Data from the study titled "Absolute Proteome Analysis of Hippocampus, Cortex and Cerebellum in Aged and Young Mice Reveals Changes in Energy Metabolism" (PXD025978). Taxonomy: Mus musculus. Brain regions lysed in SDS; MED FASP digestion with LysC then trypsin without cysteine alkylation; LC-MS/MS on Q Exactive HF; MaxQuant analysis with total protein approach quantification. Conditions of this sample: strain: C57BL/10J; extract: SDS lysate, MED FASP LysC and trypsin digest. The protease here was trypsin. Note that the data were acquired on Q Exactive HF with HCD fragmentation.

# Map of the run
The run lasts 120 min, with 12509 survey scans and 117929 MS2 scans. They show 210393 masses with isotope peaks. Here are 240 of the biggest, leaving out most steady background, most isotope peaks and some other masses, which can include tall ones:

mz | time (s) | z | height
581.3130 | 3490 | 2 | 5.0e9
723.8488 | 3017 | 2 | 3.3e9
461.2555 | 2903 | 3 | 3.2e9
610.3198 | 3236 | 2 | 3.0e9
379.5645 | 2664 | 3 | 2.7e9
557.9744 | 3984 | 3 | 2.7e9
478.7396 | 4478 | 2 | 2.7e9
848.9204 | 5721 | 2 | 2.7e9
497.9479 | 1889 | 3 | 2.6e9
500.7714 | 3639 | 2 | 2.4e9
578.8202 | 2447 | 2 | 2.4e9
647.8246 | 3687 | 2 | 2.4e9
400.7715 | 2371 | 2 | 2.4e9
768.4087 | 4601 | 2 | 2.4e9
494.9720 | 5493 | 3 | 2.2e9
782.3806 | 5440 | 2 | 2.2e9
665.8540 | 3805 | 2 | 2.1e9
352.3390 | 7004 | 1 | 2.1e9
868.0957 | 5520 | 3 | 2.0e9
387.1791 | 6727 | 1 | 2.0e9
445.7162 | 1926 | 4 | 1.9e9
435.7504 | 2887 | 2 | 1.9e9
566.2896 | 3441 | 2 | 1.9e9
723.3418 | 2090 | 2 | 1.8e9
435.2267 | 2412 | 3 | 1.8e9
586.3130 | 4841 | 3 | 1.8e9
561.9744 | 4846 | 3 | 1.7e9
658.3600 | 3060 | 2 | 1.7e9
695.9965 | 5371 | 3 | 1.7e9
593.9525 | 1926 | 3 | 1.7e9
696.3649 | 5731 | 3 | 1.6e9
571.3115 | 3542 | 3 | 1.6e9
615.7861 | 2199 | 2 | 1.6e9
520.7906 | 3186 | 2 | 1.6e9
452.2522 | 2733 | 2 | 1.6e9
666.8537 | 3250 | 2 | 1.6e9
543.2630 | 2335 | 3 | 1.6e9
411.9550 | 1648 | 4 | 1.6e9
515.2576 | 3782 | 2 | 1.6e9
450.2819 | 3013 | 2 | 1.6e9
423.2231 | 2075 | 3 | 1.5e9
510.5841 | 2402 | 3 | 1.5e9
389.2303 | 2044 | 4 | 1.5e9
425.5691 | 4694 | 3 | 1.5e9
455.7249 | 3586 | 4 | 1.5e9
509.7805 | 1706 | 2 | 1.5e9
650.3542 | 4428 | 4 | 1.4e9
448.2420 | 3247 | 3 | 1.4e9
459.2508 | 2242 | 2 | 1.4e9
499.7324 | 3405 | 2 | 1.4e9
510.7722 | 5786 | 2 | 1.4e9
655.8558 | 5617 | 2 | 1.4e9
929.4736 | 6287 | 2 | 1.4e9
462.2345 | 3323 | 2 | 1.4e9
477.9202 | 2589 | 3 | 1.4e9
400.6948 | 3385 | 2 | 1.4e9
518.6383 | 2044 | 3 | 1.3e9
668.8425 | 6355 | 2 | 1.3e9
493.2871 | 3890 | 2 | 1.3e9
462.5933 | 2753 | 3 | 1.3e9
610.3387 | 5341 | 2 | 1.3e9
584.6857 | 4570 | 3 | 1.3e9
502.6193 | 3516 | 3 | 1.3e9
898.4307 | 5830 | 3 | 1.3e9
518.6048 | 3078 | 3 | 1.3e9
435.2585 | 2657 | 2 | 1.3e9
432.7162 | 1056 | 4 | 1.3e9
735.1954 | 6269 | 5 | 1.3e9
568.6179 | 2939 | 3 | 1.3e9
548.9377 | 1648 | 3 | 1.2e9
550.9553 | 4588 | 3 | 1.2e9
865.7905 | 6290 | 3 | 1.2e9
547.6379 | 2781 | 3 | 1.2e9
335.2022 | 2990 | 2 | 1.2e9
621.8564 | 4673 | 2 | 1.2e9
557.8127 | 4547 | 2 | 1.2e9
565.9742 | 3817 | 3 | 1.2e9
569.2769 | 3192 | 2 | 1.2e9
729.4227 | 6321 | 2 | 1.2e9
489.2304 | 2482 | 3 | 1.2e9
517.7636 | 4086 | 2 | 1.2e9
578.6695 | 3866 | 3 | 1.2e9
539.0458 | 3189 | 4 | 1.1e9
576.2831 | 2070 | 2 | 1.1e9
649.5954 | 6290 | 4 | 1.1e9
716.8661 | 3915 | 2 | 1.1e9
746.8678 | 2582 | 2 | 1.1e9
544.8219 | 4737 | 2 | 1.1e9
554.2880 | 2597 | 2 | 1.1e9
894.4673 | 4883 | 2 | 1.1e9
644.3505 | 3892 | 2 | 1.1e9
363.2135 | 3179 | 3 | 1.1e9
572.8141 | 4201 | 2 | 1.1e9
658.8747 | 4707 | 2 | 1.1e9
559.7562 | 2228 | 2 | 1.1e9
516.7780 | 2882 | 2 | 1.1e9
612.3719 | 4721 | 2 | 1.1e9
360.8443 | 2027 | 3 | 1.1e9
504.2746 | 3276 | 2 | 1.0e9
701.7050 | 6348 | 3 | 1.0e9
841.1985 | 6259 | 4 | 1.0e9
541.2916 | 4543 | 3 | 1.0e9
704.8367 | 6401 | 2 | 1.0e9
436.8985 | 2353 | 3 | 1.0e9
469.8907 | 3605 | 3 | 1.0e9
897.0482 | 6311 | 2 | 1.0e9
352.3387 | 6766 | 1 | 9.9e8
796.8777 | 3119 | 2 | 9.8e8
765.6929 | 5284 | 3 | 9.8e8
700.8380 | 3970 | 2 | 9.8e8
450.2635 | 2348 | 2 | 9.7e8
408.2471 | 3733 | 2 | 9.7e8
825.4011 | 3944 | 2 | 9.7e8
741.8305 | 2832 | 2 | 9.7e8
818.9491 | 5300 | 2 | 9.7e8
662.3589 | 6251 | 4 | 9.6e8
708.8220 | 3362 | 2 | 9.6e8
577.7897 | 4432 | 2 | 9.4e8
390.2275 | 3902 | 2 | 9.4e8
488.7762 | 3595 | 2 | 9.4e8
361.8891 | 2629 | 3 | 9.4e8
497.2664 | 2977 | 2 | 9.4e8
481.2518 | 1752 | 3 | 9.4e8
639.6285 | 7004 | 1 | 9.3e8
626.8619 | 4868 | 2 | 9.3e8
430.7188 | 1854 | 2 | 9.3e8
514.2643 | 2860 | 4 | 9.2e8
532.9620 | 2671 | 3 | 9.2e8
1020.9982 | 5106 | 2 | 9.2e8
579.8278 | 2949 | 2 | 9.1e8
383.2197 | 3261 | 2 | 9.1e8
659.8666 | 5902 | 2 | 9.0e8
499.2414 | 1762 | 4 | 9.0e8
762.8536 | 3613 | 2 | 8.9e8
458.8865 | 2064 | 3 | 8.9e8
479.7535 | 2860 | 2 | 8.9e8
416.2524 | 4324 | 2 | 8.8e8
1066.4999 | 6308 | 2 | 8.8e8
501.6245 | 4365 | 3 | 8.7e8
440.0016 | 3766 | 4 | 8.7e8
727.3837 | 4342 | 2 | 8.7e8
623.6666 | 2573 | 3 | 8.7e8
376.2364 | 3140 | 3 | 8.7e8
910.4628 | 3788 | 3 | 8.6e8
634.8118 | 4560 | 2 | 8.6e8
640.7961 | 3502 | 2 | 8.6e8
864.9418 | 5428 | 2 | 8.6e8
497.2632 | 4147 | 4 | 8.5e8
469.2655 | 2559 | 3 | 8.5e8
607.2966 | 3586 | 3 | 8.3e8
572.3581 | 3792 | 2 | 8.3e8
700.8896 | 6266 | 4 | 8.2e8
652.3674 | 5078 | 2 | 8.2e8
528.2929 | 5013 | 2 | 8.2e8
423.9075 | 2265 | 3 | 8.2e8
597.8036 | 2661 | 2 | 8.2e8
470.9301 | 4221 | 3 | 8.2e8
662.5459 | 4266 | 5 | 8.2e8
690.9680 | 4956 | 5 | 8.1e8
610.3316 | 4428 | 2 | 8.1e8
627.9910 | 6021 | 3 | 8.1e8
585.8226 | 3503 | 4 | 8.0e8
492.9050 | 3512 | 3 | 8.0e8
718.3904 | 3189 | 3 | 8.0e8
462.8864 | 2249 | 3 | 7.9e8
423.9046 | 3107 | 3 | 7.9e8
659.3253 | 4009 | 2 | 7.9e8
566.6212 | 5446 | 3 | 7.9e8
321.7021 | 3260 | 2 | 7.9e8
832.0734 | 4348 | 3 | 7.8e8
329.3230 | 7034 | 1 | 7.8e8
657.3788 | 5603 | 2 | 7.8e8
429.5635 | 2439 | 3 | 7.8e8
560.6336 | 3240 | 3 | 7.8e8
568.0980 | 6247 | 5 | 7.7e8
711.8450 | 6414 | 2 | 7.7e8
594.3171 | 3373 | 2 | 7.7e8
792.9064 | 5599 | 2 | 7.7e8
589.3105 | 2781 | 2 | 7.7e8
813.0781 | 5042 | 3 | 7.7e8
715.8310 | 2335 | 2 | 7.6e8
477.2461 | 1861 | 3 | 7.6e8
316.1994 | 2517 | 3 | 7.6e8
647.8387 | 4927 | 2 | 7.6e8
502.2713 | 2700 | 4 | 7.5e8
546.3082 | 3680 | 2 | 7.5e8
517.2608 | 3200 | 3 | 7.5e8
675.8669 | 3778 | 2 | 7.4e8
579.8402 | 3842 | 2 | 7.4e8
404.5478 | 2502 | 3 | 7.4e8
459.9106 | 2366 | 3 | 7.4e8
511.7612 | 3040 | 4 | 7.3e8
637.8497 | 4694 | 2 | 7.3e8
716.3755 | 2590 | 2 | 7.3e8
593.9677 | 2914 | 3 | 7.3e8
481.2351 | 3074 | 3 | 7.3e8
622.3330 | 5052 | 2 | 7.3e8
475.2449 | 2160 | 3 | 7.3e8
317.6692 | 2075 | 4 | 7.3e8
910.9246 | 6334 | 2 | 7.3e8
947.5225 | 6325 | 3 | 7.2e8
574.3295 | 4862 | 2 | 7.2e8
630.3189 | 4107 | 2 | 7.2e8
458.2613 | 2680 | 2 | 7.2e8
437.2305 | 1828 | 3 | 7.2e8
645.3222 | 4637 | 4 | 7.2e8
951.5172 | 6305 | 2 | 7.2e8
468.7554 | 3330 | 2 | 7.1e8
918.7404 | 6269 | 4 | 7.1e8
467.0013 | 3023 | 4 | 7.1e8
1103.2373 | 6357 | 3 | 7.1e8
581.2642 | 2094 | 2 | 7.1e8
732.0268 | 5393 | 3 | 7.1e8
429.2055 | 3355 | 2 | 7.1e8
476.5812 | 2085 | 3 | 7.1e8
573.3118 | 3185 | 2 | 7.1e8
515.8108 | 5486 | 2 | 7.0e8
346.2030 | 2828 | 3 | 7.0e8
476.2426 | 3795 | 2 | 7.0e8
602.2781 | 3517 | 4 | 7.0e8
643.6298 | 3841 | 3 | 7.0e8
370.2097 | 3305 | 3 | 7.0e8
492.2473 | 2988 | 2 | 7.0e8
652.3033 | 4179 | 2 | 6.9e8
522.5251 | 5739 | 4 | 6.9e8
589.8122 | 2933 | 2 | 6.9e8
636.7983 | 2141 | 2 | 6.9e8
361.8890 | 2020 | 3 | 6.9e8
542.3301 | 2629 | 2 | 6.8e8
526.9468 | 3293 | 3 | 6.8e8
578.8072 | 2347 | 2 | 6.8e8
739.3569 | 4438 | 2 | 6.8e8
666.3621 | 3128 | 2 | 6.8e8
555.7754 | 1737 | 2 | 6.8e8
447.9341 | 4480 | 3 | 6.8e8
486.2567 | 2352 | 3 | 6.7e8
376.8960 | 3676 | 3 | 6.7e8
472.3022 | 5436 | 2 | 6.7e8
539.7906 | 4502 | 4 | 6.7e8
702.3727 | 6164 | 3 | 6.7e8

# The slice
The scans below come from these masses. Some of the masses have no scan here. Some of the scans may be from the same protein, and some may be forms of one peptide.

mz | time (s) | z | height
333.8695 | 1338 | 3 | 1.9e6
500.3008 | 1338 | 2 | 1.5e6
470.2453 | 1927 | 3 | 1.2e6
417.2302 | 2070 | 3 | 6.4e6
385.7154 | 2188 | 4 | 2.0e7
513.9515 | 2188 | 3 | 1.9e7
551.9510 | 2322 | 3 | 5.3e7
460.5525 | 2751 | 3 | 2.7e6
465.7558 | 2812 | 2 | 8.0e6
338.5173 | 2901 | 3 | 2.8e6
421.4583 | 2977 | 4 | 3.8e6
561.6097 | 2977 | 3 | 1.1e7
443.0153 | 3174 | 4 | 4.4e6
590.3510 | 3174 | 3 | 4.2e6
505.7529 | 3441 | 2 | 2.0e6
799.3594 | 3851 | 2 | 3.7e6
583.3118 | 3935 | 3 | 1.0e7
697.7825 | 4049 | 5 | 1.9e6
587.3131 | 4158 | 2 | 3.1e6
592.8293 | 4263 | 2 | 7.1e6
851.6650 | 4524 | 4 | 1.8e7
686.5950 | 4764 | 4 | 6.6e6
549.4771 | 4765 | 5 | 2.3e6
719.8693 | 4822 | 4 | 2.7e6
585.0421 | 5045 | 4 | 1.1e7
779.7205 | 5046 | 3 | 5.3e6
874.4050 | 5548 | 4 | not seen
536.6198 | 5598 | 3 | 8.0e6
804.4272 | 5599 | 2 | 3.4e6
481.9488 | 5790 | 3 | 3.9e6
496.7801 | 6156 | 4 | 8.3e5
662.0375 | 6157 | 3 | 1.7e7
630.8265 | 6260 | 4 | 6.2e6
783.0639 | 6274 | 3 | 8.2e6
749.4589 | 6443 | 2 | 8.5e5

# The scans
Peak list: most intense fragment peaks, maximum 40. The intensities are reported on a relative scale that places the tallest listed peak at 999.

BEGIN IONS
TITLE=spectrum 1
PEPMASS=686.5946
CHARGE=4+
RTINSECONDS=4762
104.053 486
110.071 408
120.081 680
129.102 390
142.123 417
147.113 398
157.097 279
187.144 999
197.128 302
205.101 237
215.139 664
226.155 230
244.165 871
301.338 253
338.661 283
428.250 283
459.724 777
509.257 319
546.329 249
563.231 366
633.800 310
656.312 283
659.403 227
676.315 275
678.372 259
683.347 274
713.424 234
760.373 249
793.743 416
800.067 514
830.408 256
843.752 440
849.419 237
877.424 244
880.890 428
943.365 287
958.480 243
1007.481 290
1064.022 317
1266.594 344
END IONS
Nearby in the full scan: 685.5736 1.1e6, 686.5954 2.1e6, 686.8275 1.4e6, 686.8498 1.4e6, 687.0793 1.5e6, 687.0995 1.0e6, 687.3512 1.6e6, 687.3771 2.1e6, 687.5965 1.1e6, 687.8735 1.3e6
Best candidate: LTMGTLLNSDRDHAFLQFHNSTPK (0.99)
From: Voltage-dependent calcium channel gamma-3 subunit (Cacng3, Q9JJV5)
Peak identities:
* 104.053 = imm(M)
* 110.071 = imm(H)
* 120.081 = imm(F)
* 129.102 = y1-H2O
* 147.113 = y1
* 187.144 = a2
* 197.128 = b2-H2O
* 215.139 = b2
* 226.155 = y2-H2O
* 244.165 = y2
* 428.250 = internal-LLNS
* 509.257 = b14(3+)
* 683.347 = y6
* 800.067 = y21(3+)
* 830.408 = y7
* 843.752 = y22(3+)
* 849.419 = y14(2+)
* 877.424 = y23(3+)
* 958.480 = y8
* 1007.481 = y17(2+)
* 1064.022 = y18(2+)

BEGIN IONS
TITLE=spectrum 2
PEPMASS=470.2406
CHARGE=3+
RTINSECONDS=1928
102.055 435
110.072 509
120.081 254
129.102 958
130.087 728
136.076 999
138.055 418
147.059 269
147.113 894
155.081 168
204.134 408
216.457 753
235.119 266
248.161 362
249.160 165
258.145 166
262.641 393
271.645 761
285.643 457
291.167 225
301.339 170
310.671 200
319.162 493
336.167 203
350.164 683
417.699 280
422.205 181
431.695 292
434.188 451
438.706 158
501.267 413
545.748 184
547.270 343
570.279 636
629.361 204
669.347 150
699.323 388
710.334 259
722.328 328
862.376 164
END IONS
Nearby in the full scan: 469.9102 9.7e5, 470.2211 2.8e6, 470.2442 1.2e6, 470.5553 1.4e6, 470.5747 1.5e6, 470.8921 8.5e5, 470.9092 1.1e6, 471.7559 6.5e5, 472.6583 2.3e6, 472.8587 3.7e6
Best candidate: ACGRFINNN(deam)AVTK (0.20) / ACGRFINN(deam)NAVTK (0.15) / ACGRFIN(deam)NNAVTK (0.15) / ACGRFINNNAVTK selected as M+1 (0.05) / something else (0.45)
From: Cullin-1 (Cul1, Q9WTX6), if the peptide is right
Peak identities (top candidate):
* 120.081 = imm(F)
* 129.102 = y1-H2O
* 130.087 = y1-NH3
* 147.059 = a2
* 147.113 = y1
* 248.161 = y2
* 258.145 = y5-H2O(2+)
* 438.706 = b8(2+)
* 669.347 = y12(2+)

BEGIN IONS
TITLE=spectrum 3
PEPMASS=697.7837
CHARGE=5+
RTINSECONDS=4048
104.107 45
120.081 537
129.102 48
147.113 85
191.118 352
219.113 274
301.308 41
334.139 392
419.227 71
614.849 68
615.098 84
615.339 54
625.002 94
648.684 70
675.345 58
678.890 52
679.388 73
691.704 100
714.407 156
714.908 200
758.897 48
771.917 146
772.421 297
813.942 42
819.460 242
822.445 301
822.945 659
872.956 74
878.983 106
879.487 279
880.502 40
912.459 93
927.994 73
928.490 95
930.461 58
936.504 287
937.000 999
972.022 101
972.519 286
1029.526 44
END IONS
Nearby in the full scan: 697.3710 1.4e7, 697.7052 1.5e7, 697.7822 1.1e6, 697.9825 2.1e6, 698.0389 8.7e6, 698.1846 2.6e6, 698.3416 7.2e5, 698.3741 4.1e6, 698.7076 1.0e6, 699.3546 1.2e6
Best candidate: AASRTTSPASVPTAHLIHQTTGSRSLEPSGILLK (0.60) / something else (0.40)
From: Rho GTPase-activating protein 21 (Arhgap21, Q6DFV3), if the peptide is right
Peak identities:
* 129.102 = y1-H2O
* 147.113 = y1
* 675.345 = b7
* 678.890 = y13(2+)
* 679.388 = y13(2+) isotope
* 819.460 = y23(3+)
* 822.445 = b17-H2O(2+)
* 822.945 = b17-NH3(2+)
* 912.459 = b10-H2O
* 930.461 = b10
* 1029.526 = b11

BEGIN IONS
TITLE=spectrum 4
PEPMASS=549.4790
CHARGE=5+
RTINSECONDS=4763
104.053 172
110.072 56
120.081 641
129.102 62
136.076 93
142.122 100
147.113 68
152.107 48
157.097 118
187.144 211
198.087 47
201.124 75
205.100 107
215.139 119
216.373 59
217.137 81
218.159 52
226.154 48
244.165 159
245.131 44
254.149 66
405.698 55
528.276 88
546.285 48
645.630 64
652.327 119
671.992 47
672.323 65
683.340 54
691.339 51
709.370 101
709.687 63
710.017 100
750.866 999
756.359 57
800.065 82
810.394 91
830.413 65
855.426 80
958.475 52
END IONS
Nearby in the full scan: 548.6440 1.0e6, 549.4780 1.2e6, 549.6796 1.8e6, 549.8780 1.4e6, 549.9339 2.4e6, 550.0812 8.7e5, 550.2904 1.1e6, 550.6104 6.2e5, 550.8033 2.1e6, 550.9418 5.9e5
The same neutral mass as scan 1, in a different charge state and at about the same time. The peaks in common include that scan's b2, y1, y2, y6, y7, y8 and y21(3+).
Best candidate: LTMGTLLNSDRDHAFLQFHNSTPK (0.90)
From: Voltage-dependent calcium channel gamma-3 subunit (Cacng3, Q9JJV5)
Peak identities:
* 104.053 = imm(M)
* 110.072 = imm(H)
* 120.081 = imm(F)
* 129.102 = y1-H2O
* 147.113 = y1
* 187.144 = a2
* 215.139 = b2
* 226.154 = y2-H2O
* 244.165 = y2
* 528.276 = y5-H2O
* 546.285 = y5
* 671.992 = y17(3+)
* 672.323 = y17(3+) isotope
* 683.340 = y6
* 709.687 = y18(3+)
* 710.017 = y18(3+) isotope
* 800.065 = y21(3+)
* 830.413 = y7
* 958.475 = y8

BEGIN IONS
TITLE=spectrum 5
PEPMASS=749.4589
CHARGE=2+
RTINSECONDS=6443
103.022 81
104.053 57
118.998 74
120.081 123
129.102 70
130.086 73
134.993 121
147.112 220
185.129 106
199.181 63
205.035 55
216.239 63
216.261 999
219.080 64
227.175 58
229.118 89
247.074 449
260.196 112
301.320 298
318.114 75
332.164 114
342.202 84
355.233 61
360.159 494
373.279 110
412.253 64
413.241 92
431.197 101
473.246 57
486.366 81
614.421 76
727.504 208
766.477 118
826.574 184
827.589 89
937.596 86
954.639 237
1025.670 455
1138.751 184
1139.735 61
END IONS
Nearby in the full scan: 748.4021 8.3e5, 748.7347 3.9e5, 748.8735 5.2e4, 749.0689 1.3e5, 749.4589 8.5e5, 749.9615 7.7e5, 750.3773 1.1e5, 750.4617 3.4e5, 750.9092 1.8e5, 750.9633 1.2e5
Best candidate: MDILAQVLQILLK (0.99)
From: Cullin-1 (Cul1, Q9WTX6)
Peak identities:
* 104.053 = imm(M)
* 129.102 = y1-H2O
* 130.086 = y1-NH3
* 147.112 = y1
* 185.129 = internal-LA
* 199.181 = internal-IL-CO
* 219.080 = a2
* 227.175 = internal-IL
* 229.118 = internal-DI
* 247.074 = b2
* 260.196 = y2
* 332.164 = a3
* 342.202 = internal-DIL
* 355.233 = internal-LQI
* 360.159 = b3
* 373.279 = y3
* 412.253 = internal-LAQV
* 413.241 = internal-DILA
* 473.246 = b4
* 486.366 = y4
* 614.421 = y5
* 727.504 = y6
* 826.574 = y7
* 937.596 = y8-NH3
* 954.639 = y8
* 1025.670 = y9
* 1138.751 = y10

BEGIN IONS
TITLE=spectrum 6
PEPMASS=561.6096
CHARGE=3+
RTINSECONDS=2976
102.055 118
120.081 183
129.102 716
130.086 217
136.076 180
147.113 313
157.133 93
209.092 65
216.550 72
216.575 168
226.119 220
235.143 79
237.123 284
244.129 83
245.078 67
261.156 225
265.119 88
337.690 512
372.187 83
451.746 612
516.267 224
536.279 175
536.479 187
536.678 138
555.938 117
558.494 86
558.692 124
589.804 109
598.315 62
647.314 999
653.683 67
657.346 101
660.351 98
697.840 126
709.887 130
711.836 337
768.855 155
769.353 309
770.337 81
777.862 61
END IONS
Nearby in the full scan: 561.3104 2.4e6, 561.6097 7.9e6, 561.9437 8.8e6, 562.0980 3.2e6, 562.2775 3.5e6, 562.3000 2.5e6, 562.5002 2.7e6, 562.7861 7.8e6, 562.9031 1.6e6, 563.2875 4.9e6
Best candidate: FRRVDIDEFDENK (0.99)
From: Actin-related protein 2/3 complex subunit 5-like protein (Arpc5l, Q9D898)
Peak identities:
* 102.055 = imm(E)
* 120.081 = imm(F)
* 129.102 = y1-H2O
* 130.086 = y1-NH3
* 147.113 = y1
* 244.129 = y2-NH3
* 245.078 = internal-DE
* 261.156 = y2
* 337.690 = b5(2+)
* 372.187 = y3-H2O
* 451.746 = b7(2+)
* 516.267 = b8(2+)
* 555.938 = p-NH3(3+)
* 589.804 = b9(2+)
* 647.314 = b10(2+)
* 657.346 = b5-NH3
* 711.836 = b11(2+)
* 768.855 = b12(2+)

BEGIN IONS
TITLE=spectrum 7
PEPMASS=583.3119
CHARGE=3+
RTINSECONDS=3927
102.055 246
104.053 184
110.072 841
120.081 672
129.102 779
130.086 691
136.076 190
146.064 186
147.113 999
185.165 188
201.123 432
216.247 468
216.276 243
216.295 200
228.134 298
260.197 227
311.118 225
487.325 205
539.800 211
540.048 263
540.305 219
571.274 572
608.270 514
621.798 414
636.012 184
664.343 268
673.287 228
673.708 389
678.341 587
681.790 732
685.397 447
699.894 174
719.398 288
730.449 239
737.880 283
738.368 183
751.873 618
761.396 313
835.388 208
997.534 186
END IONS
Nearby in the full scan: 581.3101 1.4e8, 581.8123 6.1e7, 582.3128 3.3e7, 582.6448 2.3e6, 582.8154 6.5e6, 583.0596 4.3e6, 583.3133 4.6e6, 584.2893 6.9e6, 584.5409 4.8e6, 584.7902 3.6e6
Best candidate: QRN(deam)RLEPMDTIFVK (0.35) / something else (0.65)
From: Rho GTPase-activating protein 21 (Arhgap21, Q6DFV3), if the peptide is right
Peak identities:
* 102.055 = imm(E)
* 104.053 = imm(M)
* 120.081 = imm(F)
* 129.102 = y1-H2O
* 130.086 = y1-NH3
* 147.113 = y1
* 571.274 = b9(2+)
* 621.798 = b10(2+)
* 678.341 = b11(2+)
* 751.873 = b12(2+)

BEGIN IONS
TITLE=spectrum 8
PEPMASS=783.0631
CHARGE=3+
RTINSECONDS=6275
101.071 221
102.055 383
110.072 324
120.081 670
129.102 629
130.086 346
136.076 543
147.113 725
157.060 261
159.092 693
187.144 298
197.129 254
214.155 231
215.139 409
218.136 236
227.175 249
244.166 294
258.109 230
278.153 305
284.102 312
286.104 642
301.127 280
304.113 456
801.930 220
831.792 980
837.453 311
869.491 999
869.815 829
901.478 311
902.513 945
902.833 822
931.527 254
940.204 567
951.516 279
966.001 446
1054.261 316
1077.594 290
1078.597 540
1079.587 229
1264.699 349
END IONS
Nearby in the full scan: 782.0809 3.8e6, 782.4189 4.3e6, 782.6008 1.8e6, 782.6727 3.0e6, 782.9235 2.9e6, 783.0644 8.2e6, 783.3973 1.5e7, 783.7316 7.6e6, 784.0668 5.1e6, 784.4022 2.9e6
Best candidate: SSEIEQAVQSLDRN(deam)GIDLLMK (0.40) / something else (0.60)
From: Actin-related protein 2/3 complex subunit 5-like protein (Arpc5l, Q9D898), if the peptide is right
Peak identities:
* 101.071 = imm(Q)
* 102.055 = imm(E)
* 129.102 = y1-H2O
* 130.086 = y1-NH3
* 147.113 = y1
* 157.060 = b2-H2O
* 278.153 = y2
* 286.104 = b3-H2O
* 304.113 = b3
* 801.930 = y14(2+)
* 837.453 = y15(2+)
* 901.478 = y16(2+)
* 966.001 = y17(2+)

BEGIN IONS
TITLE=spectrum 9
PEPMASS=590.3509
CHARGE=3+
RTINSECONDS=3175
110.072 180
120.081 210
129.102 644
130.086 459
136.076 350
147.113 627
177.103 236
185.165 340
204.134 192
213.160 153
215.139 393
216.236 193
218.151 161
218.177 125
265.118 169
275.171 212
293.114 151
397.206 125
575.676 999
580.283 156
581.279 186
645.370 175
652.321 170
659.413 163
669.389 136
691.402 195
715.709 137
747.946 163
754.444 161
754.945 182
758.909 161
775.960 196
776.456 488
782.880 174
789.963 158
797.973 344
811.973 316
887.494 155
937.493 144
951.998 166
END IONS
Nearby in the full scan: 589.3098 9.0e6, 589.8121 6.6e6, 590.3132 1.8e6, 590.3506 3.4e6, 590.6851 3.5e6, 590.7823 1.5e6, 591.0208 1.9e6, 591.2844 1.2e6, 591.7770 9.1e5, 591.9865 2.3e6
Best candidate: TPRQSLSIRQTLLGAK (0.90)
From: Rho GTPase-activating protein 21 (Arhgap21, Q6DFV3)
Peak identities:
* 129.102 = y1-H2O
* 130.086 = y1-NH3
* 147.113 = y1
* 218.151 = y2
* 275.171 = y3
* 691.402 = b12(2+)
* 747.946 = b13(2+)
* 776.456 = b14(2+)
* 811.973 = b15(2+)

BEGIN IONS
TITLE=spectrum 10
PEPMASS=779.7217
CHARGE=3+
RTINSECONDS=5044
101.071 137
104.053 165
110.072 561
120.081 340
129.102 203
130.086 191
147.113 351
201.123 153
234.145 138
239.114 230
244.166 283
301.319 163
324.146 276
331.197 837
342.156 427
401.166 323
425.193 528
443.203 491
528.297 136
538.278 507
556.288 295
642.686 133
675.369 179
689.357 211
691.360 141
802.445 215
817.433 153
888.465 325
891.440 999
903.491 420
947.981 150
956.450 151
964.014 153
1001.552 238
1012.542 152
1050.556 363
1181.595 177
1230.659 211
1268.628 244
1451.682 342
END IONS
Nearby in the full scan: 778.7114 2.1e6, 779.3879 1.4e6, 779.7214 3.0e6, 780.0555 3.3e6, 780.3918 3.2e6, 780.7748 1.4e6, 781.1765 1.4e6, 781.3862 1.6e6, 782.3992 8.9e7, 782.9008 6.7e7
Best candidate: GFHTIPSTDISMFTLSRDPSK (0.99)
From: Voltage-dependent calcium channel gamma-3 subunit (Cacng3, Q9JJV5)
Peak identities:
* 104.053 = imm(M)
* 110.072 = imm(H)
* 120.081 = imm(F)
* 129.102 = y1-H2O
* 130.086 = y1-NH3
* 147.113 = y1
* 201.123 = internal-IS
* 234.145 = y2
* 239.114 = internal-HT
* 324.146 = b3-H2O
* 331.197 = y3
* 342.156 = b3
* 401.166 = internal-PSTD
* 425.193 = b4-H2O
* 443.203 = b4
* 538.278 = b5-H2O
* 556.288 = b5
* 689.357 = y6
* 691.360 = y12(2+)
* 802.445 = y7
* 891.440 = y16(2+)
* 903.491 = y8
* 947.981 = y17(2+)
* 956.450 = b9
* 1050.556 = y9
* 1181.595 = y10
* 1268.628 = y11

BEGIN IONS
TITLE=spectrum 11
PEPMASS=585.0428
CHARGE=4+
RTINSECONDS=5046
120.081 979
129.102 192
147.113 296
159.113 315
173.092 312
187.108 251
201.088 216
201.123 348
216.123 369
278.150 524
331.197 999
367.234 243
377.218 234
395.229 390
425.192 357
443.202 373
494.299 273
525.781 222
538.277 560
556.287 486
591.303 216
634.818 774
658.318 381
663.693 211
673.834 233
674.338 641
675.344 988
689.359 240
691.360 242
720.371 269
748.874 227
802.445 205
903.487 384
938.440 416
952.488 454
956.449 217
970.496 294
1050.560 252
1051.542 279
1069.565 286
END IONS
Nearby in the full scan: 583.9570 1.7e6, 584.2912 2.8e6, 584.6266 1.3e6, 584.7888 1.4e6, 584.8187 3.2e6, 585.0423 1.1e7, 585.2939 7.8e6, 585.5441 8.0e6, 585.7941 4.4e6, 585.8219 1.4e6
The same neutral mass as scan 10, in a different charge state and at about the same time. Shared peaks include scan 10's b9, y1, y3, y6, y7, y8, y9 and y12(2+).
Best candidate: GFHTIPSTDISMFTLSRDPSK (0.99)
From: Voltage-dependent calcium channel gamma-3 subunit (Cacng3, Q9JJV5)
Peak identities:
* 120.081 = imm(F)
* 129.102 = y1-H2O
* 147.113 = y1
* 201.123 = internal-IS
* 331.197 = y3
* 425.192 = b4-H2O
* 443.202 = b4
* 525.781 = y9(2+)
* 538.277 = b5-H2O
* 556.287 = b5
* 591.303 = y10(2+)
* 634.818 = y11(2+)
* 689.359 = y6
* 691.360 = y12(2+)
* 748.874 = y13(2+)
* 802.445 = y7
* 903.487 = y8
* 938.440 = b9-H2O
* 956.449 = b9
* 1050.560 = y9

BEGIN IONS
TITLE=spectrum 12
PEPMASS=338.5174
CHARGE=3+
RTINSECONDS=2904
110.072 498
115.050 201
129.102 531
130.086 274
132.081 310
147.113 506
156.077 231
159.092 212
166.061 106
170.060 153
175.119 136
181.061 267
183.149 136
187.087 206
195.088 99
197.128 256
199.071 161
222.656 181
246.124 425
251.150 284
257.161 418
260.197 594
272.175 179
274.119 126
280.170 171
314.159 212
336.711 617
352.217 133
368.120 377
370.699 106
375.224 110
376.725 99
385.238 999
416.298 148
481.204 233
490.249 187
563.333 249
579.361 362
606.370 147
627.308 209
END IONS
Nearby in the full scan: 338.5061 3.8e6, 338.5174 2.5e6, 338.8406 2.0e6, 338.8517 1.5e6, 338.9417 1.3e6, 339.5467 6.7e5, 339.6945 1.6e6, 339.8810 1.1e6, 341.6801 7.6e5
Best candidate: EDPLDRLR (0.99)
From: Rho GTPase-activating protein 21 (Arhgap21, Q6DFV3)
Peak identities:
* 175.119 = y1
* 222.656 = y3(2+)
* 257.161 = y6(3+)
* 280.170 = y4(2+)
* 336.711 = y5(2+)
* 376.725 = y6-NH3(2+)
* 385.238 = y6(2+)

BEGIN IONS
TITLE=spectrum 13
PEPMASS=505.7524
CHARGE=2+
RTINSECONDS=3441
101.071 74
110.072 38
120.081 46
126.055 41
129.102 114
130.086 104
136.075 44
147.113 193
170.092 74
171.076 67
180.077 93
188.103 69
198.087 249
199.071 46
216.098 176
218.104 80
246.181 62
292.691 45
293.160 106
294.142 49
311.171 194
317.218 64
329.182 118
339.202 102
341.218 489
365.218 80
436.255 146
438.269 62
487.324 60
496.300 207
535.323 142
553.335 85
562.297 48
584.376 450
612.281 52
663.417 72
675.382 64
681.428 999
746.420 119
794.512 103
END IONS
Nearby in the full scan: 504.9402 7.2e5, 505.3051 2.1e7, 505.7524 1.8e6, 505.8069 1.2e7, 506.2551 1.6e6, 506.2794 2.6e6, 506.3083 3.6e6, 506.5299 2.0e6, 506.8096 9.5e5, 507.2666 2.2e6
Best candidate: GELVTNCFK (0.80) / something else (0.20)
From: Cullin-1 (Cul1, Q9WTX6), if the peptide is right
Peak identities:
* 120.081 = imm(F)
* 129.102 = y1-H2O
* 130.086 = y1-NH3
* 147.113 = y1
* 612.281 = y5
Further peaks fit a co-eluting peptide: QSLPPGLAVK (2+, m/z 505.30): b2 216.098, y2 246.181, y3 317.218, b3 329.182, y5 487.324, y6 584.376, y7 681.428, y8 794.512

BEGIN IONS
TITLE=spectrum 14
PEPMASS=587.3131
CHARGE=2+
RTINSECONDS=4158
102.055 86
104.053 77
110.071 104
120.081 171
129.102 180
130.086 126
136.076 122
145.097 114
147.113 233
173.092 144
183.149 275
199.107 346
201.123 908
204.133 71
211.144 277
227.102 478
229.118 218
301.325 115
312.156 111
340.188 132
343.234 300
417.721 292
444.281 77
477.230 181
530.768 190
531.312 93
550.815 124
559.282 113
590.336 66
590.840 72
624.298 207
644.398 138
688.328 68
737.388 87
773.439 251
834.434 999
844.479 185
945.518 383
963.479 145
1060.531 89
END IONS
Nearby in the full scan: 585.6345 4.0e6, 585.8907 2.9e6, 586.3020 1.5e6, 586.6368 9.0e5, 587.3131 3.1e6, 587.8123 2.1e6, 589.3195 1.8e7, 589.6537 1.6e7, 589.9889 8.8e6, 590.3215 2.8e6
Best candidate: LPEPLFTNDK (0.99)
From: Rho GTPase-activating protein 21 (Arhgap21, Q6DFV3)
Peak identities:
* 102.055 = imm(E)
* 120.081 = imm(F)
* 129.102 = y1-H2O
* 130.086 = y1-NH3
* 147.113 = y1
* 183.149 = a2
* 199.107 = internal-PE-CO
* 211.144 = b2
* 227.102 = internal-PE
* 340.188 = b3
* 417.721 = y7(2+)
* 477.230 = y4
* 530.768 = y9(2+)
* 624.298 = y5
* 688.328 = internal-PLFTND
* 737.388 = y6
* 834.434 = y7
* 963.479 = y8
* 1060.531 = y9

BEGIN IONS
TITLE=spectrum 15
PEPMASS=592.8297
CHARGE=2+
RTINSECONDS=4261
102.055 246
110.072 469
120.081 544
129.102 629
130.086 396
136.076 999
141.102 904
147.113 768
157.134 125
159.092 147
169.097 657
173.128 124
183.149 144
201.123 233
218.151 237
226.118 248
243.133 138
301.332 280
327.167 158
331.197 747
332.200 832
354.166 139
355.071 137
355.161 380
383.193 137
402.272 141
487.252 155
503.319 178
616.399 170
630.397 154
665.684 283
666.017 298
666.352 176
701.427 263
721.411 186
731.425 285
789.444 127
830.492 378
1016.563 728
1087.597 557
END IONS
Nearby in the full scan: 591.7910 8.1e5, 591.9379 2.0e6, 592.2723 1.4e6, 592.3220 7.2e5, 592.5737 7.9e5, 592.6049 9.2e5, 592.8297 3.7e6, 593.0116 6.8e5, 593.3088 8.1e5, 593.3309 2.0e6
Best candidate: PAGEVDLTALAK (0.99)
From: Mitogen-activated protein kinase kinase kinase kinase 4 (Map4k4, P97820)
Peak identities:
* 102.055 = imm(E)
* 129.102 = y1-H2O
* 130.086 = y1-NH3
* 141.102 = a2
* 147.113 = y1
* 169.097 = b2
* 201.123 = y2-NH3
* 218.151 = y2
* 226.118 = b3
* 327.167 = a4
* 355.161 = b4
* 402.272 = y4
* 503.319 = y5
* 616.399 = y6
* 731.425 = y7
* 830.492 = y8
* 1016.563 = y10
* 1087.597 = y11

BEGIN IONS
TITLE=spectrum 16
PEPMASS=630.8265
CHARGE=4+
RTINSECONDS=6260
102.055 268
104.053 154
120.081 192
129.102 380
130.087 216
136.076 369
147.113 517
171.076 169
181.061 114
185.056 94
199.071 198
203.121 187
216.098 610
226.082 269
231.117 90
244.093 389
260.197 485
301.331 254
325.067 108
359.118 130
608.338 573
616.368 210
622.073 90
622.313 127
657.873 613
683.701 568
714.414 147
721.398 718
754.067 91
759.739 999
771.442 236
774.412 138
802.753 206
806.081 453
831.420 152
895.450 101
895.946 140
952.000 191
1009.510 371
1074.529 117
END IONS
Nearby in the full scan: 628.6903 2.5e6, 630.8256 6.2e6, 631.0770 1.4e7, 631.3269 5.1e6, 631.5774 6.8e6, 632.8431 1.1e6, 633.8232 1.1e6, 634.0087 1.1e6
Best candidate: NEDLGRMYNLVSRIQDGLGELK (0.99)
From: Cullin-1 (Cul1, Q9WTX6)
Peak identities:
* 102.055 = imm(E)
* 104.053 = imm(M)
* 129.102 = y1-H2O
* 130.087 = y1-NH3
* 136.076 = imm(Y)
* 147.113 = y1
* 216.098 = a2
* 226.082 = b2-H2O
* 244.093 = b2
* 260.197 = y2
* 359.118 = b3
* 608.338 = y11(2+)
* 616.368 = y6
* 657.873 = y12(2+)
* 683.701 = y18(3+)
* 714.414 = y13(2+)
* 721.398 = y19(3+)
* 759.739 = y20(3+)
* 771.442 = y14(2+)
* 802.753 = y21(3+)
* 831.420 = b14(2+)
* 895.450 = b15(2+)
* 895.946 = b15(2+) isotope

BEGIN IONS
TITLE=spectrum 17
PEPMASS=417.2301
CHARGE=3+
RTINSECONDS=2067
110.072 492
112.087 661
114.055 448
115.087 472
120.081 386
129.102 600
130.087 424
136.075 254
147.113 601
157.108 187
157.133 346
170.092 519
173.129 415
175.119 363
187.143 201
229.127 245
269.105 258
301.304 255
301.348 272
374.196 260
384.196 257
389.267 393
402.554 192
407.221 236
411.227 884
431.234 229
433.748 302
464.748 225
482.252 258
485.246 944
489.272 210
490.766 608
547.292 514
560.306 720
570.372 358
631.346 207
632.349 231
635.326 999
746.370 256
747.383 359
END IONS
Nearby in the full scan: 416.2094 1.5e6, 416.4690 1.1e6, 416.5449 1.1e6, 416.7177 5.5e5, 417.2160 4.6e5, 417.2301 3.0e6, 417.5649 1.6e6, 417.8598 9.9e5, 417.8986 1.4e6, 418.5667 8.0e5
Best candidate: (ac)-ARNTLSSRFR (0.99)
From: Actin-related protein 2/3 complex subunit 5-like protein (Arpc5l, Q9D898)
Peak identities:
* 112.087 = imm(R-NH3)
* 114.055 = b1
* 120.081 = imm(F)
* 157.108 = y1-H2O
* 175.119 = y1
* 384.196 = b3
* 411.227 = p-H2O(3+)
* 433.748 = y7(2+)
* 464.748 = b8(2+)
* 482.252 = y8-NH3(2+)
* 485.246 = b4
* 490.766 = y8(2+)
* 560.306 = y9-NH3(2+)
* 635.326 = y5-NH3

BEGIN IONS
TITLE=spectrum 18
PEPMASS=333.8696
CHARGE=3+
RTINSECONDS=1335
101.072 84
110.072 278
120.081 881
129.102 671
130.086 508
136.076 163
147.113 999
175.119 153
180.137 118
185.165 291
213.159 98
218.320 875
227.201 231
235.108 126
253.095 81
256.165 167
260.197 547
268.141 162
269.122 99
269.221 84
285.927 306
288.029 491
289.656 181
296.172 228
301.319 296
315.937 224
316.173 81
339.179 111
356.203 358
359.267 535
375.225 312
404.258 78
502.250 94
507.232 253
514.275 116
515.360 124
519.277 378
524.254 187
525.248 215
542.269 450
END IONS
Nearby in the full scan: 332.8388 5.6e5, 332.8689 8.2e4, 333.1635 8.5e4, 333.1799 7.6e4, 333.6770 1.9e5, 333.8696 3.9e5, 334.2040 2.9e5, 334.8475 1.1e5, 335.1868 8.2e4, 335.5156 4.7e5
Best candidate: ERAQGVVLK (0.99)
From: Actin-related protein 2/3 complex subunit 5-like protein (Arpc5l, Q9D898)
Peak identities:
* 101.072 = imm(Q)
* 129.102 = y1-H2O
* 130.086 = y1-NH3
* 147.113 = y1
* 180.137 = y3(2+)
* 256.165 = internal-GVV
* 260.197 = y2
* 268.141 = b2-H2O
* 269.122 = b2-NH3
* 339.179 = b3-H2O
* 356.203 = internal-RAQ
* 359.267 = y3
* 514.275 = a5
* 515.360 = y5
* 524.254 = b5-H2O
* 525.248 = b5-NH3
* 542.269 = b5

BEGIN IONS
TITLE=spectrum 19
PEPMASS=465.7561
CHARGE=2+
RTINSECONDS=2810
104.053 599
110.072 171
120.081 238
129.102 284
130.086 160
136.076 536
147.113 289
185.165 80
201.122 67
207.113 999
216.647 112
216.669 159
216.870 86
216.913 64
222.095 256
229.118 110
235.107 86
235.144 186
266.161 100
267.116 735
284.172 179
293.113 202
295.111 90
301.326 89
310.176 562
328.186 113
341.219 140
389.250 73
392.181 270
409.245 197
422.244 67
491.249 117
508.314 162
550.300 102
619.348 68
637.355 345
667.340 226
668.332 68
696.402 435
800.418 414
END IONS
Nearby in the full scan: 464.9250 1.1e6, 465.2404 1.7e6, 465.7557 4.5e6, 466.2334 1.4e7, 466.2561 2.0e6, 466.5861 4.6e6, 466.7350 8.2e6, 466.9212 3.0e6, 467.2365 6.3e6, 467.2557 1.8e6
Best candidate: SFGELLHK (0.95)
From: Mitogen-activated protein kinase kinase kinase kinase 4 (Map4k4, P97820)
Peak identities:
* 110.072 = imm(H)
* 120.081 = imm(F)
* 129.102 = y1-H2O
* 130.086 = y1-NH3
* 147.113 = y1
* 207.113 = a2
* 235.107 = b2
* 266.161 = y2-H2O
* 284.172 = y2
* 422.244 = y7(2+)
* 696.402 = y6

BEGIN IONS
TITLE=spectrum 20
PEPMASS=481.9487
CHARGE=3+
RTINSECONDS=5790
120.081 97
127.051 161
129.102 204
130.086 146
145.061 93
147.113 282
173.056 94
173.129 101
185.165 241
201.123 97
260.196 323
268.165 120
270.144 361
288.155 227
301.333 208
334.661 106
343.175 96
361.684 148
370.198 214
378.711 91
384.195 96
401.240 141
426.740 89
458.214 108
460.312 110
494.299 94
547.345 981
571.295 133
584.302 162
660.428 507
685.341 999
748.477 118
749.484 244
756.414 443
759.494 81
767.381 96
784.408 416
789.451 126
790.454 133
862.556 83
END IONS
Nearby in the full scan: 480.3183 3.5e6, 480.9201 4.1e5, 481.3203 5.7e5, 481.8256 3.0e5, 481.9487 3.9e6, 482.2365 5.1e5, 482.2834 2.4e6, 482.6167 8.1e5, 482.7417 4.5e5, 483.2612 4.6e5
Best candidate: WRDLNVISSLLK (0.99)
From: Rho GTPase-activating protein 21 (Arhgap21, Q6DFV3)
Peak identities:
* 129.102 = y1-H2O
* 130.086 = y1-NH3
* 147.113 = y1
* 173.129 = internal-IS-CO
* 201.123 = internal-IS
* 260.196 = y2
* 270.144 = internal-ISS-H2O
* 288.155 = internal-ISS
* 334.661 = b5-NH3(2+)
* 343.175 = b5(2+)
* 384.195 = b6-NH3(2+)
* 401.240 = internal-ISSL
* 458.214 = b3
* 460.312 = y4
* 547.345 = y5
* 571.295 = b4
* 660.428 = y6
* 685.341 = b5
* 756.414 = a6
* 759.494 = y7
* 767.381 = b6-NH3
* 784.408 = b6

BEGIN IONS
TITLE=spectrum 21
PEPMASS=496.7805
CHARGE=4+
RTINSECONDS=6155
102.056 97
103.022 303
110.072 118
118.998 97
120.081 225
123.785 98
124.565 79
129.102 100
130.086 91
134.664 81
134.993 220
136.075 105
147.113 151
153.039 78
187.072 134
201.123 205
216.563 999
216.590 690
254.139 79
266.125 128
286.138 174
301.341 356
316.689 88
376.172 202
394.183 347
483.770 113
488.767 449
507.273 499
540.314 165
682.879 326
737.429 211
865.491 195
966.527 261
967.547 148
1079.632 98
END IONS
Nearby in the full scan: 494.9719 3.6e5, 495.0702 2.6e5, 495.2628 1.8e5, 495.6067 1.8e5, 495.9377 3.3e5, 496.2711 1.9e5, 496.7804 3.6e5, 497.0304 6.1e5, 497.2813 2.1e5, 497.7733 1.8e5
Best candidate: HQQLLGEVLTQLSSRFK (0.99)
From: Cullin-1 (Cul1, Q9WTX6)
Peak identities:
* 102.056 = imm(E)
* 110.072 = imm(H)
* 120.081 = imm(F)
* 129.102 = y1-H2O
* 130.086 = y1-NH3
* 147.113 = y1
* 187.072 = internal-GE
* 201.123 = internal-LS
* 254.139 = b4(2+)
* 266.125 = b2
* 286.138 = internal-GEV
* 376.172 = b3-H2O
* 394.183 = b3
* 483.770 = y8(2+)
* 507.273 = b4
* 540.314 = y9(2+)
* 682.879 = y12(2+)
* 737.429 = y6
* 865.491 = y7
* 966.527 = y8
* 1079.632 = y9

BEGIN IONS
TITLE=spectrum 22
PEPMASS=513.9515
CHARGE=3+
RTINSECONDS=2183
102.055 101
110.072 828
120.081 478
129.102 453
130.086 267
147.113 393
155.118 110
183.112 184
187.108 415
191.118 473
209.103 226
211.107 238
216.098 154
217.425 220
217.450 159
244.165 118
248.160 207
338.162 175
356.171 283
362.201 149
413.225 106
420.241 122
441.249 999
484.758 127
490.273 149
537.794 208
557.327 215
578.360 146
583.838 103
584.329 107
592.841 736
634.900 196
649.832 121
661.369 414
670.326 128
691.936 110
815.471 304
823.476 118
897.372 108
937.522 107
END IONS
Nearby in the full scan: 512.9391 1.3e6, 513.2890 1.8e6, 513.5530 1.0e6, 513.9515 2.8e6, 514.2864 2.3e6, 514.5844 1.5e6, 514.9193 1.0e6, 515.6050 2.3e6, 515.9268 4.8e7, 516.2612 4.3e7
Best candidate: AFHAALRNSPINTK (0.99)
From: Actin-related protein 2/3 complex subunit 5-like protein (Arpc5l, Q9D898)
Peak identities:
* 110.072 = imm(H)
* 120.081 = imm(F)
* 129.102 = y1-H2O
* 130.086 = y1-NH3
* 147.113 = y1
* 191.118 = a2
* 209.103 = internal-HA
* 216.098 = internal-NT
* 248.160 = y2
* 338.162 = b3-H2O
* 356.171 = b3
* 362.201 = y3
* 441.249 = y12(3+)
* 484.758 = b9(2+)
* 490.273 = y13(3+)
* 557.327 = y10(2+)
* 583.838 = y11-H2O(2+)
* 584.329 = y11-NH3(2+)
* 592.841 = y11(2+)
* 661.369 = y12(2+)

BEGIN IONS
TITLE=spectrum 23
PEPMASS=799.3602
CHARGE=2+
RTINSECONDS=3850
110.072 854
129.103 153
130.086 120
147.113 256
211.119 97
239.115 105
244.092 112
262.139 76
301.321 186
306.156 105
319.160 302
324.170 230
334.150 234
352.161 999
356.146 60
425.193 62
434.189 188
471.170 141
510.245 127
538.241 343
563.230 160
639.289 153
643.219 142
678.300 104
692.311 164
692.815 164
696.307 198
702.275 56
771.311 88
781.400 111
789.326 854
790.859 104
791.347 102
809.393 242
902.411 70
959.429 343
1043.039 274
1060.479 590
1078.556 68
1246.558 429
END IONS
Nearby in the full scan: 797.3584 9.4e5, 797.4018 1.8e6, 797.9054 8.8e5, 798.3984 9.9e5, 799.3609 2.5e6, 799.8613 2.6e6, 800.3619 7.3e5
Best candidate: (ac)-ATHWTGLPEEDGDK (0.99)
From: Rho GTPase-activating protein 21 (Arhgap21, Q6DFV3)
Peak identities:
* 110.072 = imm(H)
* 129.103 = y1-H2O
* 130.086 = y1-NH3
* 147.113 = y1
* 211.119 = internal-TH-CO
* 239.115 = internal-TH
* 262.139 = y2
* 319.160 = y3
* 324.170 = a3
* 334.150 = b3-H2O
* 352.161 = b3
* 356.146 = internal-PEE
* 425.193 = internal-THW
* 434.189 = y4
* 471.170 = internal-PEED
* 510.245 = a4
* 538.241 = b4
* 563.230 = y5
* 639.289 = b5
* 643.219 = internal-PEEDGD
* 678.300 = b6-H2O
* 692.311 = y12(2+)
* 692.815 = y12(2+) isotope
* 696.307 = b6
* 771.311 = y7-H2O
* 781.400 = a7
* 789.326 = y7
* 809.393 = b7
* 902.411 = y8
* 959.429 = y9
* 1060.479 = y10
* 1246.558 = y11

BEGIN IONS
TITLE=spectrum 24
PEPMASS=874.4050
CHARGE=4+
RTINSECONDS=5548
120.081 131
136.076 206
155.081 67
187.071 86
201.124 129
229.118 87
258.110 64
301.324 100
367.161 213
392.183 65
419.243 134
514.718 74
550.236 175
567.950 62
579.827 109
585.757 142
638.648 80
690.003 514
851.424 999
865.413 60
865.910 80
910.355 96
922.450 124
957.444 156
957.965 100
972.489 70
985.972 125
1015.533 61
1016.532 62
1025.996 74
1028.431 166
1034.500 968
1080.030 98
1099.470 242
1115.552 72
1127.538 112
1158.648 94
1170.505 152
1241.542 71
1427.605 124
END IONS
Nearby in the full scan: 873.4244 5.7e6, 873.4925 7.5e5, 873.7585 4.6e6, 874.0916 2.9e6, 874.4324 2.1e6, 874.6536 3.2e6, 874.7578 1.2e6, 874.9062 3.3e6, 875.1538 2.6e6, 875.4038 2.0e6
Best candidate: FVDEHEEAAAAAGEPGPDPCEVDGLLRQGDMLR (0.90)
From: Actin-related protein 2/3 complex subunit 5-like protein (Arpc5l, Q9D898)
Peak identities:
* 120.081 = imm(F)
* 155.081 = internal-PG
* 187.071 = internal-GE
* 201.124 = internal-EV-CO
* 229.118 = internal-EV
* 258.110 = internal-AGE
* 367.161 = internal-PGPD
* 419.243 = y3
* 514.718 = b9(2+)
* 550.236 = b10(2+)
* 567.950 = y15(3+)
* 579.827 = y10(2+)
* 585.757 = b11(2+)
* 638.648 = y17(3+)
* 690.003 = y19(3+)
* 851.424 = y15(2+)
* 985.972 = y18(2+)
* 1025.996 = y19-NH3(2+)
* 1028.431 = b9
* 1034.500 = y19(2+)
* 1099.470 = b10
* 1127.538 = y21(2+)
* 1158.648 = y10
* 1170.505 = b11
* 1241.542 = b12
* 1427.605 = b14

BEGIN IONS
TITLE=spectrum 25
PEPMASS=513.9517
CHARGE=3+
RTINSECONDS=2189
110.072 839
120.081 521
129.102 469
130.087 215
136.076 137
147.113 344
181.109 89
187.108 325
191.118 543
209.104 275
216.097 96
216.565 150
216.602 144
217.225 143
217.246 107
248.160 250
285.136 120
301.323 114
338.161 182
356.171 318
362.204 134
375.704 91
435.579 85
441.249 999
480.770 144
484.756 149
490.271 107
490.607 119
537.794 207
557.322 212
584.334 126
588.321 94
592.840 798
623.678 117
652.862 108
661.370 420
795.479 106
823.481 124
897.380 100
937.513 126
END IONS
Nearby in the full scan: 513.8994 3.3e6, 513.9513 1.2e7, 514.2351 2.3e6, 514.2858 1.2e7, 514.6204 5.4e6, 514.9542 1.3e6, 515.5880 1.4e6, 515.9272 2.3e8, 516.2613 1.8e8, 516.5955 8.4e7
The same precursor as scan 22 and at about the same time. Shared peaks include that scan's y1, y2, y3, y10(2+), y11(2+), y12(2+), y12(3+) and y13(3+).
Best candidate: AFHAALRNSPINTK (0.99)
From: Actin-related protein 2/3 complex subunit 5-like protein (Arpc5l, Q9D898)
Peak identities:
* 110.072 = imm(H)
* 120.081 = imm(F)
* 129.102 = y1-H2O
* 130.087 = y1-NH3
* 147.113 = y1
* 181.109 = internal-HA-CO
* 191.118 = a2
* 209.104 = internal-HA
* 216.097 = internal-NT
* 248.160 = y2
* 285.136 = internal-FH
* 338.161 = b3-H2O
* 356.171 = b3
* 362.204 = y3
* 375.704 = b7-NH3(2+)
* 441.249 = y12(3+)
* 484.756 = b9(2+)
* 490.271 = y13(3+)
* 490.607 = y13(3+) isotope
* 557.322 = y10(2+)
* 592.840 = y11(2+)
* 652.862 = y12-NH3(2+)
* 661.370 = y12(2+)

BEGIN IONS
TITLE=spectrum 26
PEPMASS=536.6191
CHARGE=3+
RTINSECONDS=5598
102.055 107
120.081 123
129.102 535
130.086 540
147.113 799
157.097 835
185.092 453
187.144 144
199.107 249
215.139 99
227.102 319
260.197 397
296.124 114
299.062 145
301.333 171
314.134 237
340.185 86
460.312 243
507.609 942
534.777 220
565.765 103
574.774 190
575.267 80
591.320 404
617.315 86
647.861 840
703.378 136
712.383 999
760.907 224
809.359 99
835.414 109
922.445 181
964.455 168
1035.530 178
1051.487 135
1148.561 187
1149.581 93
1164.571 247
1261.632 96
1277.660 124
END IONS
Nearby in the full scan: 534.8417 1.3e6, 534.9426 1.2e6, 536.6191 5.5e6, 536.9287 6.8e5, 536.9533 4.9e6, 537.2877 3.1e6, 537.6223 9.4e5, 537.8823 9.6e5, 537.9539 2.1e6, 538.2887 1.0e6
Best candidate: SPELLARYCDSLLK (0.99)
From: Cullin-1 (Cul1, Q9WTX6)
Peak identities:
* 102.055 = imm(E)
* 129.102 = y1-H2O
* 130.086 = y1-NH3
* 147.113 = y1
* 157.097 = a2
* 185.092 = b2
* 187.144 = y3(2+)
* 199.107 = internal-PE-CO
* 227.102 = internal-PE
* 260.197 = y2
* 296.124 = b3-H2O
* 314.134 = b3
* 340.185 = internal-PEL
* 460.312 = y4
* 507.609 = y13(3+)
* 534.777 = y9(2+)
* 565.765 = b10-H2O(2+)
* 574.774 = b10(2+)
* 591.320 = y10(2+)
* 647.861 = y11(2+)
* 703.378 = y12-H2O(2+)
* 712.383 = y12(2+)
* 760.907 = y13(2+)

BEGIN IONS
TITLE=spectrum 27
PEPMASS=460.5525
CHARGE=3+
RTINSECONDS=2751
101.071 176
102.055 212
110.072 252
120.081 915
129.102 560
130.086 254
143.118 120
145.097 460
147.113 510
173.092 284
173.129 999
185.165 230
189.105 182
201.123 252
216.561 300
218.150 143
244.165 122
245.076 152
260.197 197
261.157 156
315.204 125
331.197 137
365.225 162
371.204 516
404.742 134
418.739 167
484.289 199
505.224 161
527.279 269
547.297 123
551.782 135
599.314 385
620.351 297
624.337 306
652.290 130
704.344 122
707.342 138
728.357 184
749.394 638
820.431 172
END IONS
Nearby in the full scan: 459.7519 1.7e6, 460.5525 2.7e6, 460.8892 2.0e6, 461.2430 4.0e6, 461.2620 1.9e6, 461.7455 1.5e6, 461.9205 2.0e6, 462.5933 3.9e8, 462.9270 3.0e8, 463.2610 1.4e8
Best candidate: RVDIDEFDENK (0.99)
From: Actin-related protein 2/3 complex subunit 5-like protein (Arpc5l, Q9D898)
Peak identities:
* 102.055 = imm(E)
* 120.081 = b2-NH3(2+)
* 129.102 = y1-H2O
* 130.086 = y1-NH3
* 147.113 = y1
* 261.157 = y2
* 371.204 = b3
* 484.289 = b4
* 505.224 = y4
* 599.314 = b5
* 652.290 = y5
* 728.357 = b6

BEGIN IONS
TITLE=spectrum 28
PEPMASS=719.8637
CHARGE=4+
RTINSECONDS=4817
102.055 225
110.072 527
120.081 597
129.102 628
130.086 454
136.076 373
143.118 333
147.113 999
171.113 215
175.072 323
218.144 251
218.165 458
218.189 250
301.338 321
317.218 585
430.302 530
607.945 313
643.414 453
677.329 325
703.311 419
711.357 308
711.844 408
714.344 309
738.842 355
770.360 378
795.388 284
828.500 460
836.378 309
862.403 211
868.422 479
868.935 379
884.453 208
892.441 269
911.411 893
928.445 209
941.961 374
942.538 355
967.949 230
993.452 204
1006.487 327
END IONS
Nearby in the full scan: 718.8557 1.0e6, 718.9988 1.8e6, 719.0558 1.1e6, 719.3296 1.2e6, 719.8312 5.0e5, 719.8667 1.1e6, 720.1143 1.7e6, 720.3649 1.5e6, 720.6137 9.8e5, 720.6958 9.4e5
Best candidate: DSSAARN(deam)GLLTDHHICEINGQNVIGLK (0.80) / something else (0.20)
From: Syntenin-1 (Sdcbp, O08992), if the peptide is right
Peak identities:
* 102.055 = imm(E)
* 110.072 = imm(H)
* 129.102 = y1-H2O
* 130.086 = y1-NH3
* 143.118 = internal-GL-CO
* 147.113 = y1
* 171.113 = internal-GL
* 175.072 = a2
* 317.218 = y3
* 430.302 = y4
* 607.945 = b17(3+)
* 643.414 = y6
* 738.842 = b14(2+)
* 795.388 = b15(2+)
* 828.500 = y8
* 911.411 = b17(2+)
* 942.538 = y9
* 967.949 = b18(2+)

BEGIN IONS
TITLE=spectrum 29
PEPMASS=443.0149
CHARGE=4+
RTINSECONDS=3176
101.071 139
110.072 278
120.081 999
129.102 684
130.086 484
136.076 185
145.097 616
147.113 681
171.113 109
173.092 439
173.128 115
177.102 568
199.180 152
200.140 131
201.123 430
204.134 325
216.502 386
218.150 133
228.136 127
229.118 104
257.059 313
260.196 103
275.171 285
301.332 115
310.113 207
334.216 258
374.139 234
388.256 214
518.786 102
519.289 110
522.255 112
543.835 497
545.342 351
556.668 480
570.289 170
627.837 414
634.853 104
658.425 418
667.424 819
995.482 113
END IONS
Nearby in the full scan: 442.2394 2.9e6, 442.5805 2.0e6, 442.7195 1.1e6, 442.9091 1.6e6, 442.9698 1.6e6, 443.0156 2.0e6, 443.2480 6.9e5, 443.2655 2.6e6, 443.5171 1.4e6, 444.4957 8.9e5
Same neutral mass as scan 9, in a different charge state and at about the same time. Shared peaks include scan 9's y1, y2 and y3.
Best candidate: TPRQSLSIRQTLLGAK (0.99)
From: Rho GTPase-activating protein 21 (Arhgap21, Q6DFV3)
Peak identities:
* 101.071 = imm(Q)
* 129.102 = y1-H2O
* 130.086 = y1-NH3
* 147.113 = y1
* 171.113 = a2
* 200.140 = y2-H2O
* 201.123 = y2-NH3
* 218.150 = y2
* 275.171 = y3
* 388.256 = y4
* 543.835 = y10(2+)
* 556.668 = y15(3+)
* 634.853 = b11(2+)

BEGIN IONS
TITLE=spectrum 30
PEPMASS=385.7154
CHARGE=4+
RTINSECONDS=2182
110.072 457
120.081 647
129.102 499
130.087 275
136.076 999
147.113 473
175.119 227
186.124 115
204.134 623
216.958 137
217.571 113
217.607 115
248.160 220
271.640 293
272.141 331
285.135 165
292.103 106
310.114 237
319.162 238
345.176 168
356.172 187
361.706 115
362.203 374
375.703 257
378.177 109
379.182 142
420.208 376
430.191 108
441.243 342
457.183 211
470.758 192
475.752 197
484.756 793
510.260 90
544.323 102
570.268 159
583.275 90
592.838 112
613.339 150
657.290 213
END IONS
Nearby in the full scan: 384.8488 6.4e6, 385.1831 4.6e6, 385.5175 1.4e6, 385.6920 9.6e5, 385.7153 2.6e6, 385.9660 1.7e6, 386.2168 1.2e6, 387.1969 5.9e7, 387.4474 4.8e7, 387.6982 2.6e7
Same neutral mass as scan 22, in a different charge state and at about the same time. Shared peaks include that scan's b3, b9(2+), y1, y2, y3 and y11(2+).
Best candidate: AFHAALRNSPINTK (0.90)
From: Actin-related protein 2/3 complex subunit 5-like protein (Arpc5l, Q9D898)
Peak identities:
* 110.072 = imm(H)
* 120.081 = imm(F)
* 129.102 = y1-H2O
* 130.087 = y1-NH3
* 147.113 = y1
* 248.160 = y2
* 285.135 = internal-FH
* 345.176 = y3-NH3
* 356.172 = b3
* 362.203 = y3
* 375.703 = b7-NH3(2+)
* 441.243 = b8(2+)
* 475.752 = b9-H2O(2+)
* 484.756 = b9(2+)
* 592.838 = y11(2+)

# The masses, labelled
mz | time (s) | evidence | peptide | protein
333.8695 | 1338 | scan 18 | ERAQGVVLK | Arpc5l
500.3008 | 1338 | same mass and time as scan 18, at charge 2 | ERAQGVVLK | Arpc5l
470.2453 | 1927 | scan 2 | ACGRFINNN(deam)AVTK (only a guess) | Cul1, if the peptide is right
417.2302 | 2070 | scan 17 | (ac)-ARNTLSSRFR | Arpc5l
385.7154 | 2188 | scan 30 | AFHAALRNSPINTK | Arpc5l
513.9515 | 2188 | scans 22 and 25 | AFHAALRNSPINTK | Arpc5l
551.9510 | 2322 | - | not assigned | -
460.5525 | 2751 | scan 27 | RVDIDEFDENK | Arpc5l
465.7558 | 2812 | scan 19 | SFGELLHK | Map4k4
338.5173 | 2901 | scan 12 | EDPLDRLR | Arhgap21
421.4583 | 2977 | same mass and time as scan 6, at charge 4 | FRRVDIDEFDENK | Arpc5l
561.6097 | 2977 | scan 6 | FRRVDIDEFDENK | Arpc5l
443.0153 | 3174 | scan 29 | TPRQSLSIRQTLLGAK | Arhgap21
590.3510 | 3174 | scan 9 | TPRQSLSIRQTLLGAK | Arhgap21
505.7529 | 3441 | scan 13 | GELVTNCFK (uncertain) | Cul1, if the peptide is right
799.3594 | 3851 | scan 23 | (ac)-ATHWTGLPEEDGDK | Arhgap21
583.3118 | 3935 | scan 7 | QRN(deam)RLEPMDTIFVK (only a guess) | Arhgap21, if the peptide is right
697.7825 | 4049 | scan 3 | AASRTTSPASVPTAHLIHQTTGSRSLEPSGILLK (uncertain) | Arhgap21, if the peptide is right
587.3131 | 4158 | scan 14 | LPEPLFTNDK | Arhgap21
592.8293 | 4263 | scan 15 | PAGEVDLTALAK | Map4k4
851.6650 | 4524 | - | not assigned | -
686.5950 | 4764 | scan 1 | LTMGTLLNSDRDHAFLQFHNSTPK | Cacng3
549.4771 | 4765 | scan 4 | LTMGTLLNSDRDHAFLQFHNSTPK | Cacng3
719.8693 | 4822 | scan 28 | DSSAARN(deam)GLLTDHHICEINGQNVIGLK (uncertain) | Sdcbp, if the peptide is right
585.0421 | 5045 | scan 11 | GFHTIPSTDISMFTLSRDPSK | Cacng3
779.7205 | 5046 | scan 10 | GFHTIPSTDISMFTLSRDPSK | Cacng3
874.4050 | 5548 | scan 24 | FVDEHEEAAAAAGEPGPDPCEVDGLLRQGDMLR | Arpc5l
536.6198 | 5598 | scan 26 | SPELLARYCDSLLK | Cul1
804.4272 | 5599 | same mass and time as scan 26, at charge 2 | SPELLARYCDSLLK | Cul1
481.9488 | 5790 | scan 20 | WRDLNVISSLLK | Arhgap21
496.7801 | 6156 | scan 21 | HQQLLGEVLTQLSSRFK | Cul1
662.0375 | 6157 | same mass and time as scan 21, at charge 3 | HQQLLGEVLTQLSSRFK | Cul1
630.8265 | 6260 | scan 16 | NEDLGRMYNLVSRIQDGLGELK | Cul1
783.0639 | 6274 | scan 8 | SSEIEQAVQSLDRN(deam)GIDLLMK (only a guess) | Arpc5l, if the peptide is right
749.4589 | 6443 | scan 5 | MDILAQVLQILLK | Cul1

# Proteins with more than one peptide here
- Scans 1, 4, 10 and 11: 2 peptides of Voltage-dependent calcium channel gamma-3 subunit (Cacng3, Q9JJV5). These scans cover residues 253-297 of its 315 residues.
- Scans 5, 16, 21 and 26: 4 peptides of Cullin-1 (Cul1, Q9WTX6). These scans cover residues 316-337, 418-431, 633-645 and 727-743 of its 776 residues. Scans 2 and 13 may belong here too.
- Scans 6, 17, 18, 22, 24, 25, 27 and 30: 6 peptides of Actin-related protein 2/3 complex subunit 5-like protein (Arpc5l, Q9D898). These scans cover residues 2-69 and 75-83 of its 153 residues. Scan 8 may belong here too.
- Scans 9, 12, 14, 20, 23 and 29: 5 peptides of Rho GTPase-activating protein 21 (Arhgap21, Q6DFV3). These scans cover residues 3-16, 1068-1083, 1207-1218, 1224-1233 and 1244-1251 of its 1945 residues. Scans 3 and 7 may belong here too.
- Scans 15 and 19: 2 peptides of Mitogen-activated protein kinase kinase kinase kinase 4 (Map4k4, P97820). These scans cover residues 730-741 and 1057-1064 of its 1233 residues.